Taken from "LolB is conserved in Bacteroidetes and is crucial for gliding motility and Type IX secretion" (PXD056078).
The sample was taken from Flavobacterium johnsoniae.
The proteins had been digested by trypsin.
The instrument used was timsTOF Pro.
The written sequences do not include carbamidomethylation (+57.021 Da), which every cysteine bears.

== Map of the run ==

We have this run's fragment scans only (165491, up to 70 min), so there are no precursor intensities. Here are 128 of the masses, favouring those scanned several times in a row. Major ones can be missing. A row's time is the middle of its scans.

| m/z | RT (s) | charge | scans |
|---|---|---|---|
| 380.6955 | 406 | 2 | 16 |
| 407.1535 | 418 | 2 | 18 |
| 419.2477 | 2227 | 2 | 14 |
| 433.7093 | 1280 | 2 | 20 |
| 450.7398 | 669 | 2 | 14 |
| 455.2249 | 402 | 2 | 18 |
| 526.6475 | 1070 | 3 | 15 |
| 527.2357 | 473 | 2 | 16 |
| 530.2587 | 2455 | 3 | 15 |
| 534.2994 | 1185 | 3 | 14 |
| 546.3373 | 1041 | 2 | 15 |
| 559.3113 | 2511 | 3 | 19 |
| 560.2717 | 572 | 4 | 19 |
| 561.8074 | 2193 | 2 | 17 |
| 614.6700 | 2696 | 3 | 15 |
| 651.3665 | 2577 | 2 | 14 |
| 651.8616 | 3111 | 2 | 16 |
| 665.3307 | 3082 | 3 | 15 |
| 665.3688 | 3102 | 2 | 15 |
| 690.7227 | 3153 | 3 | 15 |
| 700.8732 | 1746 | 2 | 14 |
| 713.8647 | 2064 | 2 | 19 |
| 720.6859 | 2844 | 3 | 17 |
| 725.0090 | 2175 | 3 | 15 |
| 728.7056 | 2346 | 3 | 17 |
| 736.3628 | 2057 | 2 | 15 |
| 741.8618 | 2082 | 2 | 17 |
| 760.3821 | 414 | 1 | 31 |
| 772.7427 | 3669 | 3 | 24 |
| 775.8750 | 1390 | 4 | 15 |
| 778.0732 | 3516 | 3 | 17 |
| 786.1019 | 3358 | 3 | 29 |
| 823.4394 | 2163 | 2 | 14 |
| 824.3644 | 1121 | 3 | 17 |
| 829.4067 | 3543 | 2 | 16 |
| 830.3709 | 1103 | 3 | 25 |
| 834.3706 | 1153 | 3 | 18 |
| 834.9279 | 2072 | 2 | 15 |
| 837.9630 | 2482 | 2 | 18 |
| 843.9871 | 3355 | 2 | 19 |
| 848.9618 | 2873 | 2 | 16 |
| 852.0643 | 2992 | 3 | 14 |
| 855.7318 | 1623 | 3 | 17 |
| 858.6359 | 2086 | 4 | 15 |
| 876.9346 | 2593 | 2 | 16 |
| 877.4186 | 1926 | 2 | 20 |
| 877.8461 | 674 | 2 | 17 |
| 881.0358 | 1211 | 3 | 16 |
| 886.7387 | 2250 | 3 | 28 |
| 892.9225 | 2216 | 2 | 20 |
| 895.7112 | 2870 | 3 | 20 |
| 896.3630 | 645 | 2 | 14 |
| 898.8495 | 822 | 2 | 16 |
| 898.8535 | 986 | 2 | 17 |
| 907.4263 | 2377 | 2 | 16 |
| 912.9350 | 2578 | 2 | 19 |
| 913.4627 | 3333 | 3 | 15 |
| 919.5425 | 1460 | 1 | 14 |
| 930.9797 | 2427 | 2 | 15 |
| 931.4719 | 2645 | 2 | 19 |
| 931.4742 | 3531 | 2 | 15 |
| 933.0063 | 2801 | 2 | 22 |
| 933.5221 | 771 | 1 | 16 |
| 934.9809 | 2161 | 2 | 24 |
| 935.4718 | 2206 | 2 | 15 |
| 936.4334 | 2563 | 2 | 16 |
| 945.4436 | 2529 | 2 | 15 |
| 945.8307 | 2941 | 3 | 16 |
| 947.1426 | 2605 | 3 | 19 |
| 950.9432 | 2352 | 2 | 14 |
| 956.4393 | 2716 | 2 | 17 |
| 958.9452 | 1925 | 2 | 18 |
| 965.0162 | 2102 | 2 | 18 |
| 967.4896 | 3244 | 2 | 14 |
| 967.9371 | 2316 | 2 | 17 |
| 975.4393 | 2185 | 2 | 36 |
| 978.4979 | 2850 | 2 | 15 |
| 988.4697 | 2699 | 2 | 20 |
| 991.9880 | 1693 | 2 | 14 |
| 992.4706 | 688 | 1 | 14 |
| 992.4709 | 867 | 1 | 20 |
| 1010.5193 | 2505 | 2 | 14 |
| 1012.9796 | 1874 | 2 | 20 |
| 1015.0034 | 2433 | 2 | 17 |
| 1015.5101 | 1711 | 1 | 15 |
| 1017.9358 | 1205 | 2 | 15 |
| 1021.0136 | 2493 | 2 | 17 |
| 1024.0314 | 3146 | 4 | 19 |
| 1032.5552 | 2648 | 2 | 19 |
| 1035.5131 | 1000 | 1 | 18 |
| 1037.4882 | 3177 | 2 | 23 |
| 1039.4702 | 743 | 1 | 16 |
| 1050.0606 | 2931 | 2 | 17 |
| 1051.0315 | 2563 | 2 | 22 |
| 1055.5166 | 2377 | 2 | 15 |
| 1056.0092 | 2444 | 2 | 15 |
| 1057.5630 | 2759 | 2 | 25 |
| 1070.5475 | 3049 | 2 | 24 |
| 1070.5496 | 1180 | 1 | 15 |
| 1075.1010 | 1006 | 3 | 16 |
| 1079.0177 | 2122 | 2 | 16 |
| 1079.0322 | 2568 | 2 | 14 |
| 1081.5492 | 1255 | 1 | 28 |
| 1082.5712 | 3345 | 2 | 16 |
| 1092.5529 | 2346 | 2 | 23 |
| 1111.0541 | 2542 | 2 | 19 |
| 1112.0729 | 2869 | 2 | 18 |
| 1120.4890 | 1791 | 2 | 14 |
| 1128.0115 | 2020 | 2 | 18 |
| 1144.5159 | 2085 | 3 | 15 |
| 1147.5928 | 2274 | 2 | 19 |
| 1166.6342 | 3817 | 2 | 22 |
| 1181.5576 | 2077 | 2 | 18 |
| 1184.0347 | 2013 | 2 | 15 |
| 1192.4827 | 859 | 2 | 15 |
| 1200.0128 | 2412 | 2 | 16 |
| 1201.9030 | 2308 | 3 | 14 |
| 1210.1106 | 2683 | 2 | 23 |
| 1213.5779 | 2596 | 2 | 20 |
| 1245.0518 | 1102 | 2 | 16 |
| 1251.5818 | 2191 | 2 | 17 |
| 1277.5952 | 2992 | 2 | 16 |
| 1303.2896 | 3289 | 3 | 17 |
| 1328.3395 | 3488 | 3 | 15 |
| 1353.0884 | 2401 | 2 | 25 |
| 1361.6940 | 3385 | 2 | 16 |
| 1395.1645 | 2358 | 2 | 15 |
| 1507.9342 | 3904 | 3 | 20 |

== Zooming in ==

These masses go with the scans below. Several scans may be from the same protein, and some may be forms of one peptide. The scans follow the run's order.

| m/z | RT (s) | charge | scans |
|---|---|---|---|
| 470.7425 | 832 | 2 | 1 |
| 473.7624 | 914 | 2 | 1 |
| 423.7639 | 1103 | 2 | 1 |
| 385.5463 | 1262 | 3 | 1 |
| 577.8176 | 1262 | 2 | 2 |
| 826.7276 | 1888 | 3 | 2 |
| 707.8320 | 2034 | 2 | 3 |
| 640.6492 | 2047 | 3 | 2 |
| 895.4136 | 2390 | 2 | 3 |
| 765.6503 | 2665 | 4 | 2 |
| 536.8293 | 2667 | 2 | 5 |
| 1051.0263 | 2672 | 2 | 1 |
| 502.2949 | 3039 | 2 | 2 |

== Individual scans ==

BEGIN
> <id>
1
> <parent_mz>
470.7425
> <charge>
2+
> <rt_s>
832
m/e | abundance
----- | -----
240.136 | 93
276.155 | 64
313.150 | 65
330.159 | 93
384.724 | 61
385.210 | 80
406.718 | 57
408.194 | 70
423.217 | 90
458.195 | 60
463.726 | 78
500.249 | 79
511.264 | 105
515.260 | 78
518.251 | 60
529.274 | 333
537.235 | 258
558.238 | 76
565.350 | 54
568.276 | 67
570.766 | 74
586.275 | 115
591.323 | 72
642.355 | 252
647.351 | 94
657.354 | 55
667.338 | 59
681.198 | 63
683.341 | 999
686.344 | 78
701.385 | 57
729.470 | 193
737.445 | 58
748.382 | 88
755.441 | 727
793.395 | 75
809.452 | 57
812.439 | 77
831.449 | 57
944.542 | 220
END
Peak assignments:
276.155 → y2 +EK
423.217 → y3 +F
683.341 → y5 +PY
518.251 → b4
568.276 → y4-H2O
240.136 → b2-H2O
500.249 → b4-H2O
408.194 → internal PYF
537.235 → internal PYFE
Putative peptide: EKPYFEK
Probability correct: 75%
Not ruled out: another sequence or form [25%]

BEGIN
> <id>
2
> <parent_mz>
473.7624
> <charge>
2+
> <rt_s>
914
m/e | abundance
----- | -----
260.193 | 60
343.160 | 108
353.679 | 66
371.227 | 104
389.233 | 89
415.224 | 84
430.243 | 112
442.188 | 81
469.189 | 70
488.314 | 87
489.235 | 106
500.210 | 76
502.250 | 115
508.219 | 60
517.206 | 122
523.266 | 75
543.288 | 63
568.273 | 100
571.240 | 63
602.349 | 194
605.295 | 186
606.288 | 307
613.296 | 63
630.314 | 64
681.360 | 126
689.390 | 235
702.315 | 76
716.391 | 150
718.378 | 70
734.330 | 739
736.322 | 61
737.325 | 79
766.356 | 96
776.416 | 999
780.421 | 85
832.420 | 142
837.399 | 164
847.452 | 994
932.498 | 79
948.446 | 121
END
Peak assignments:
260.193 → y2 +IK
389.233 → y3 +E
488.314 → y4 +V
602.349 → y5 +N
689.390 → y6 +S
776.416 → y7 +S
847.452 → y8 +A
371.227 → y3-H2O
415.224 → y8-H2O^2
442.188 → b5-NH3
343.160 → internal NVE
Putative peptide: VASSNVEIK
Probability correct: 99%

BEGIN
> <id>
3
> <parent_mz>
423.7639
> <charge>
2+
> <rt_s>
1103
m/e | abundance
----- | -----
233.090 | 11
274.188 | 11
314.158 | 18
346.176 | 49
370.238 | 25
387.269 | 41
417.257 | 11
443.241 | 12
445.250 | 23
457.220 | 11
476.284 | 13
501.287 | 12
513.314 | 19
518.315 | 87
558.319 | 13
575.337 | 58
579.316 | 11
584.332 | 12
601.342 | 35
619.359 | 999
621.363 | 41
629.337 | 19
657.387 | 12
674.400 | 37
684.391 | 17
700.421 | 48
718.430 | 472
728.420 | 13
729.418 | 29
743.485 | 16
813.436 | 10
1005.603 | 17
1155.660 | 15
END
Peak assignments:
274.188 → y2 +VR
387.269 → y3 +L
518.315 → y4 +M
619.359 → y5 +T
718.430 → y6 +V
370.238 → y3-NH3
501.287 → y4-NH3
601.342 → y5-H2O
700.421 → y6-H2O
443.241 → b4-NH3
445.250 → internal VTML
Putative peptide: KVTMLVR
Probability correct: 99%

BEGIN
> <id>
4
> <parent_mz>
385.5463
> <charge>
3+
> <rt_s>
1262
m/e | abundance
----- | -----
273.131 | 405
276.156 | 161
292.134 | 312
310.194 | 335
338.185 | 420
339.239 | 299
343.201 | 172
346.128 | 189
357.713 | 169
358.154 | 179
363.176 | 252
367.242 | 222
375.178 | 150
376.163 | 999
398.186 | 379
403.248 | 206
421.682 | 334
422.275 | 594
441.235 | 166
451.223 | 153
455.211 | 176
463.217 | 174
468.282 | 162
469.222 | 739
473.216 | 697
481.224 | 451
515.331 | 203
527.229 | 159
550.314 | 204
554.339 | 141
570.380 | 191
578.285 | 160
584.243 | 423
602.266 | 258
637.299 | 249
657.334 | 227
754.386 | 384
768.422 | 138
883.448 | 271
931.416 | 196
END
Peak assignments:
376.163 → y3 +HYG
473.216 → y4 +P
602.266 → y5 +E
339.239 → b3 +LKP
358.154 → y3-H2O
584.243 → y5-H2O
441.235 → internal PITE
527.229 → internal EPHY
Putative peptide: LKPITEPHYG
Probability correct: 90%

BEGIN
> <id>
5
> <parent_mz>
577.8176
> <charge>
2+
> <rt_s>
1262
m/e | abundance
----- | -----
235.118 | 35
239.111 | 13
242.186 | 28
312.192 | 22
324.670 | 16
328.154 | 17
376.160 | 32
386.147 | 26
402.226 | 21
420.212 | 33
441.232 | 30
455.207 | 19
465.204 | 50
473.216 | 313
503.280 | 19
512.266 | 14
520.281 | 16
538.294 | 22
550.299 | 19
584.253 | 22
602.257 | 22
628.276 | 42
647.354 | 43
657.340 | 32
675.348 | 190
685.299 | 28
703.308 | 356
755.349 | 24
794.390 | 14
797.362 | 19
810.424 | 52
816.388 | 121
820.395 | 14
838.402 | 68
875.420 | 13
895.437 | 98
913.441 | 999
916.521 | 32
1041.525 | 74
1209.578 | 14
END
Same neutral mass as scan 4, in a different charge state and at about the same time. The peaks in common include scan 4's y3, y4 and y5.
Peak assignments:
376.160 → y3 +HYG
473.216 → y4 +P
602.257 → y5 +E
703.308 → y6 +T
816.388 → y7 +I
913.441 → y8 +P
1041.525 → y9 +K
242.186 → b2 +LK
916.521 → b8
455.207 → y4-H2O
584.253 → y5-H2O
685.299 → y6-H2O
895.437 → y8-H2O
512.266 → y9-H2O^2
235.118 → internal PH
312.192 → internal PIT
441.232 → internal PITE
675.348 → internal PITEPH
Putative peptide: LKPITEPHYG
Probability correct: 99%

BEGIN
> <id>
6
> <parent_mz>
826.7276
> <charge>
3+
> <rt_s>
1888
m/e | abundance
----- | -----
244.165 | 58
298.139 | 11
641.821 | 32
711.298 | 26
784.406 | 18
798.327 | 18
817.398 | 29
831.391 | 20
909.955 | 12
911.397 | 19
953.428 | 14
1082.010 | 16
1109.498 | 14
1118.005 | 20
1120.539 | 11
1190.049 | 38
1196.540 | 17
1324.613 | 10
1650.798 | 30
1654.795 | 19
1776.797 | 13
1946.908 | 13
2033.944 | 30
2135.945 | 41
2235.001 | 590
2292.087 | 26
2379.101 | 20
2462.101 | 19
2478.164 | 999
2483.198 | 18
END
Peak assignments:
244.165 → y2 +PK
817.398 → y7
641.821 → y11^2
2033.944 → y18
1082.010 → y19^2 +E
2292.087 → y20 +E
2379.101 → y21 +S
1190.049 → y21^2
798.327 → b7
911.397 → b8 +I
1196.540 → b11 +GLD
831.391 → b15^2
1776.797 → b16 +D
953.428 → b17^2 +E
2235.001 → b20 +TLD
1118.005 → b20^2
298.139 → b3-H2O
1109.498 → b20-NH3^2
2478.164 → prec
Putative peptide: VSEESEHIGLDLSQHDETLDPK
Probability correct: 99%

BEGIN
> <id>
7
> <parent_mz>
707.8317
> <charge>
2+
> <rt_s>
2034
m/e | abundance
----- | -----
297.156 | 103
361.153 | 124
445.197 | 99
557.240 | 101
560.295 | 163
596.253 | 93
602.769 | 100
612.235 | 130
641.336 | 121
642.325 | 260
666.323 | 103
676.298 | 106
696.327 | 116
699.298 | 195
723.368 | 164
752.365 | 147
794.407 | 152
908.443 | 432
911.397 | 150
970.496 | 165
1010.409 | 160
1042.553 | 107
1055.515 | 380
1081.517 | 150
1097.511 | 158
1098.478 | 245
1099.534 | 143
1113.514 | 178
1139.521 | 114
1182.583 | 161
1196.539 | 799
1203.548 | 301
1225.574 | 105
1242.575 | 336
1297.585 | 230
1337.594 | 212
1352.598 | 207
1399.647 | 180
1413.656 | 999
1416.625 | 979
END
Peak assignments:
970.496 → y9
1099.534 → y10 +E
445.197 → b4
911.397 → b8
1081.517 → b10 +GL
1196.539 → b11 +D
1297.585 → y12-H2O
Putative peptide: VSEESEHIGLDLS
Probability correct: 70%
Not ruled out: another sequence or form [30%]

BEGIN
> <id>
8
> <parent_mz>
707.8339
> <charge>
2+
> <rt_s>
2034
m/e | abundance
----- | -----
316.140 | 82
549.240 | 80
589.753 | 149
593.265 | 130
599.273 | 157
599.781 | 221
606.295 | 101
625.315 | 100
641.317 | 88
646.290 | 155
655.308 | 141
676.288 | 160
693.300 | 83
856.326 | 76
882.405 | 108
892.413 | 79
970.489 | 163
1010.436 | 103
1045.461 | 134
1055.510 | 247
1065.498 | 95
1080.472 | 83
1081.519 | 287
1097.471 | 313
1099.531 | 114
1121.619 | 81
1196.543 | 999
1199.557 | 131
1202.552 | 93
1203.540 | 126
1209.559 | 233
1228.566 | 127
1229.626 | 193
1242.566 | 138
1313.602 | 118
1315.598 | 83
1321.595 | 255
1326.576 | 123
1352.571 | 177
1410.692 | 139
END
Compared with scan 6, the neutral mass is about 1063.51 Da lighter. The peaks in common include that scan's b11. Moved by the same mass: scan 6's y20 to 1228.566 (y11 here), y21 to 1315.598 (y12 here).
Peak assignments:
970.489 → y9
1099.531 → y10 +E
1228.566 → y11 +E
1315.598 → y12 +S
1081.519 → b10
1196.543 → b11 +D
655.308 → b12^2 +L
Putative peptide: VSEESEHIGLDLS
Probability correct: 99%

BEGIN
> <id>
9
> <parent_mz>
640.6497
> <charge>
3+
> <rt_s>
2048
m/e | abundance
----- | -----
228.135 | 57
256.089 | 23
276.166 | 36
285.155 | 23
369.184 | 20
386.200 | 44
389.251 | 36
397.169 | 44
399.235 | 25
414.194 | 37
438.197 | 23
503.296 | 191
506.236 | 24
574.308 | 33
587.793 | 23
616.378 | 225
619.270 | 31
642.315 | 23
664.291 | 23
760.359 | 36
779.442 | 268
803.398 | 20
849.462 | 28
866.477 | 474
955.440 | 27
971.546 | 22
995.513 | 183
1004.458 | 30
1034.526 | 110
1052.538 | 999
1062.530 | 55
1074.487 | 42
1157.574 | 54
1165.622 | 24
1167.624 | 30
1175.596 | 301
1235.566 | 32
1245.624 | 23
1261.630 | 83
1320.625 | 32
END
Peak assignments:
574.308 → y4
760.359 → y6 +AD
1074.487 → y10
1320.625 → y12 +FV
803.398 → y15^2 +EGV
Putative peptide: TNVEGVFVAGDAADHVYR
Probability correct: 90%
Likely interfering peptide: NLGESYINLTR [z=2] - b2 228.135, y2 276.166, b3 285.155, y3 389.251, b4 414.194, y5 616.378, b6 664.291, y8 995.513, y10 1165.622

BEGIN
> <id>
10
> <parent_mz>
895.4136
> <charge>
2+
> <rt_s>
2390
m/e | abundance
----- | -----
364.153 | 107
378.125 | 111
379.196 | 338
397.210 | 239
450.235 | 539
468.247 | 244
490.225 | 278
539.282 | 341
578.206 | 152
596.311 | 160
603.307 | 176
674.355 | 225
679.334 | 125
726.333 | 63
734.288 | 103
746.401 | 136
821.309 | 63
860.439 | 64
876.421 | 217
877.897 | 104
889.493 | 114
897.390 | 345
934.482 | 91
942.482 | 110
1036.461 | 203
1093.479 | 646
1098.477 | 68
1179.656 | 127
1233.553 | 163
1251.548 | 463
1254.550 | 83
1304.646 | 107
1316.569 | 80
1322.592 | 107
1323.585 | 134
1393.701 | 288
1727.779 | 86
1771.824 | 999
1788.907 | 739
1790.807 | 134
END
Peak assignments:
490.225 → y4
603.307 → y5 +L
674.355 → y6 +A
876.421 → y8 +MA
1036.461 → y9 +C
1093.479 → y10 +G
1251.548 → y12 +GT
1322.592 → y13 +A
397.210 → b4
468.247 → b5 +A
539.282 → b6 +A
596.311 → b7 +G
1233.553 → y12-H2O
379.196 → b4-H2O
450.235 → b5-H2O
679.334 → b8-H2O
897.390 → b10-NH3
1098.477 → b12-H2O
1323.585 → y13 isotope
Putative peptide: (-17.03)-QAITAAGTGCMAALDAER
Probability correct: 99%

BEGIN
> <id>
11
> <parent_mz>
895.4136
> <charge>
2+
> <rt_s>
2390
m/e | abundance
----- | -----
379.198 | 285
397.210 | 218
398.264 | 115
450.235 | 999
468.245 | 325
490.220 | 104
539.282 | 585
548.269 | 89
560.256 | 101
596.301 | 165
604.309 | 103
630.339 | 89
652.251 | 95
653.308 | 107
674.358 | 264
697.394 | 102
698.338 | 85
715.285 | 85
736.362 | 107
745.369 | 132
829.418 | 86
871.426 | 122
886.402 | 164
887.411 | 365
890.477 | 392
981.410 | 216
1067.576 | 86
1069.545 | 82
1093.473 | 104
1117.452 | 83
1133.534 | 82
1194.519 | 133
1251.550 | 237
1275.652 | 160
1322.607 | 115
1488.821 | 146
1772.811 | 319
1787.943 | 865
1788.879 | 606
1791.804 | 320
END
Same precursor as scan 10 and at about the same time. Recurring here: that scan's b5, b6, b7, y4, y6, y10, y12 and y13.
Peak assignments:
490.220 → y4
674.358 → y6 +AL
745.369 → y7 +A
1093.473 → y10 +GCM
1194.519 → y11 +T
1251.550 → y12 +G
1322.607 → y13 +A
397.210 → b4
468.245 → b5 +A
539.282 → b6 +A
596.301 → b7 +G
379.198 → b4-H2O
450.235 → b5-H2O
736.362 → b9-H2O
886.402 → prec-H2O^2
Putative peptide: (-17.03)-QAITAAGTGCMAALDAER
Probability correct: 90%

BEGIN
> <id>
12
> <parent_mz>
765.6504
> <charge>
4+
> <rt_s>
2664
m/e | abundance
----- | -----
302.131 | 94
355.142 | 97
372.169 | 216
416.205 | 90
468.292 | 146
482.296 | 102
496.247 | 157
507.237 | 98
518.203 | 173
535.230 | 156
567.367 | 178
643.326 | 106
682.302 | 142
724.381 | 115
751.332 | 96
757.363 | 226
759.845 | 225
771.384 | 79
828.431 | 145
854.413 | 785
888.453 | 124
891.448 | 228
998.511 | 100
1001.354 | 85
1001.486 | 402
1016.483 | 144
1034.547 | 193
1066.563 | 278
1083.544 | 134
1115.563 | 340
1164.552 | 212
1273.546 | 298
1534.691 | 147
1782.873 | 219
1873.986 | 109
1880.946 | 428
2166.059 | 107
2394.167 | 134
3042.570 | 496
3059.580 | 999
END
Peak assignments:
468.292 → y4
567.367 → y5 +V
1066.563 → y10
1873.986 → y17
828.431 → b7
891.448 → b15^2
1880.946 → b16 +V
2166.059 → b19 +LGD
1083.544 → b19^2
2394.167 → b21 +NN
3059.580 → prec
Putative peptide: KTENIEILMNHDTLEVLGDNNVVHAIK
Probability correct: 90%

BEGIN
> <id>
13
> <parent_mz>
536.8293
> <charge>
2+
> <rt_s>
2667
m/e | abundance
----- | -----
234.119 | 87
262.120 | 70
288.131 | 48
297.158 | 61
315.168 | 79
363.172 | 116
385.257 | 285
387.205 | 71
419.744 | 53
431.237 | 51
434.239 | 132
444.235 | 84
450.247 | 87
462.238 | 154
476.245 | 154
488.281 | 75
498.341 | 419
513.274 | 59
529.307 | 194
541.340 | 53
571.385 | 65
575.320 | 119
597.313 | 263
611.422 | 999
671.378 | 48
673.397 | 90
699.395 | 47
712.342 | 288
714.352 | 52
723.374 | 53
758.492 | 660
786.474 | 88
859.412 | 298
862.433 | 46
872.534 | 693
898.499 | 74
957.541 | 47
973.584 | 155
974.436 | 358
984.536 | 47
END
Peak assignments:
385.257 → y3 +PLR
498.341 → y4 +I
611.422 → y5 +I
758.492 → y6 +F
872.534 → y7 +N
973.584 → y8 +T
315.168 → b3 +VTN
462.238 → b4 +F
575.320 → b5 +I
297.158 → b3-H2O
671.378 → b6-NH3
434.239 → a4
262.120 → internal NF
Putative peptide: VTNFIIPLR
Probability correct: 99%
Likely interfering peptide: VDFDFFQR [z=2] - y3 450.247, y4 597.313, y5 712.342, y6 859.412, y7 974.436

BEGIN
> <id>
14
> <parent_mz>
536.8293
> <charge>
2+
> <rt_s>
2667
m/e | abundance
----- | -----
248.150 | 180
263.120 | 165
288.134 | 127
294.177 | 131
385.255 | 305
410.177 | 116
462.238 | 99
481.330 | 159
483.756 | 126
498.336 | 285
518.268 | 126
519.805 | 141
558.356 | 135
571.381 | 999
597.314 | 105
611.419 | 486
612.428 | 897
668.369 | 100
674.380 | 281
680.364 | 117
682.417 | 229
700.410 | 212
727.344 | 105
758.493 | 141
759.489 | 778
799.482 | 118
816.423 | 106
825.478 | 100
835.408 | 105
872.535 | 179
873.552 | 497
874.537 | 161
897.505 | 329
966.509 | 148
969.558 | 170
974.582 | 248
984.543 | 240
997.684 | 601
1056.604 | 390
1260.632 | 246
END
The same precursor as scan 13 and at about the same time. The peaks in common include that scan's b4, y3, y4, y5, y6 and y7.
Peak assignments:
385.255 → y3 +PLR
498.336 → y4 +I
611.419 → y5 +I
758.493 → y6 +F
872.535 → y7 +N
462.238 → b4
Putative peptide: VTNFIIPLR
Probability correct: 90%

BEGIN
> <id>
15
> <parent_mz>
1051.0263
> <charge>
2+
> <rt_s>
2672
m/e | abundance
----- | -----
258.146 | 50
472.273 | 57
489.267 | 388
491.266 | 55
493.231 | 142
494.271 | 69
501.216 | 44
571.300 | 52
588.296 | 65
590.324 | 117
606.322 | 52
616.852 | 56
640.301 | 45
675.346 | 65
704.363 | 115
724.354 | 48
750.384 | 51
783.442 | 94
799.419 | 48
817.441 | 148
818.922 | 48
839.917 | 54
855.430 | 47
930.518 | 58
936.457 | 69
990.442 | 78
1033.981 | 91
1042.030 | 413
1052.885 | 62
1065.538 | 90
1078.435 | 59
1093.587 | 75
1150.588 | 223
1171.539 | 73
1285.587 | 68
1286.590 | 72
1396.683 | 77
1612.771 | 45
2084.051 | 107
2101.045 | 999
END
Peak assignments:
489.267 → y5
590.324 → y6 +T
704.363 → y7 +N
817.441 → y8 +I
930.518 → y9 +I
1093.587 → y10 +Y
1150.588 → y11 +G
855.430 → y16^2
493.231 → b4
606.322 → b5 +L
1612.771 → b14
799.419 → y8-H2O
588.296 → b5-H2O
990.442 → b9-H2O
1042.030 → prec-H2O^2
2101.045 → prec
Putative peptide: DYITLDETGYIINTPGTSK
Probability correct: 99%

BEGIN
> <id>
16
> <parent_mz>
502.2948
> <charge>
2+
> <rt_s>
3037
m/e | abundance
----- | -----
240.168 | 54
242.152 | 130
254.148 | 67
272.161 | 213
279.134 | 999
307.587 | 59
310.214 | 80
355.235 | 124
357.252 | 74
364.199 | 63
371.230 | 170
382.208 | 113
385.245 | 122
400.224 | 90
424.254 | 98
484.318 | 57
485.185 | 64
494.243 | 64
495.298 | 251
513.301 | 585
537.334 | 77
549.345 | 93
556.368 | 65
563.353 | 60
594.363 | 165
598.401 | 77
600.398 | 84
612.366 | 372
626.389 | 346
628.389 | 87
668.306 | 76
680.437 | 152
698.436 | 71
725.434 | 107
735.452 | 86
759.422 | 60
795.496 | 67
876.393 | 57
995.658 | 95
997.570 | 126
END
Peak assignments: nothing assigned
Putative peptide: unassigned

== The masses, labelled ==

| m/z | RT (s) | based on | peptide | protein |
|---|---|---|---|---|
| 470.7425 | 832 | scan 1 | EKPYFEK (uncertain) | Lipoprotein (A5FLK5), if the peptide is right |
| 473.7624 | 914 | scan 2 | VASSNVEIK | Lipoprotein (A5FLK5) |
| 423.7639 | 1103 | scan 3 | KVTMLVR | Thioredoxin reductase (A5FNI6) |
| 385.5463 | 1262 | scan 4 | LKPITEPHYG | Ammonium transporter (A0A1M5GXH6) |
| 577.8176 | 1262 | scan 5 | LKPITEPHYG | Ammonium transporter (A0A1M5GXH6) |
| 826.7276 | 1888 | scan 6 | VSEESEHIGLDLSQHDETLDPK | Ammonium transporter (A0A1M5GXH6) |
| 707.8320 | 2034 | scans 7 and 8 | VSEESEHIGLDLS | Ammonium transporter (A0A1M5GXH6) |
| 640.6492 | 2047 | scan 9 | TNVEGVFVAGDAADHVYR | Thioredoxin reductase (A5FNI6) |
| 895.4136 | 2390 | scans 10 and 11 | (-17.03)-QAITAAGTGCMAALDAER | Thioredoxin reductase (A5FNI6) |
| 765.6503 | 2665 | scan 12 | KTENIEILMNHDTLEVLGDNNVVHAIK | Thioredoxin reductase (A5FNI6) |
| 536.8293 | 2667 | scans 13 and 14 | VTNFIIPLR | Ammonium transporter (A0A1M5GXH6) |
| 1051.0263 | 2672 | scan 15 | DYITLDETGYIINTPGTSK | Thioredoxin reductase (A5FNI6) |
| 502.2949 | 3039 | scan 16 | unknown | - |

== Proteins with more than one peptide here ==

- Scans 3, 9, 10, 11, 12 and 15: 5 peptides of Thioredoxin reductase (Fjoh_0199, A5FNI6). These scans cover residues 175-181, 197-223 and 255-309 of its 315 residues.
- Scans 4, 5, 6, 8, 13 and 14: 4 peptides of Ammonium transporter (SAMN05444388_101608, A0A1M5GXH6). These scans cover residues 420-460 of its 460 residues. Scan 7 may belong here too.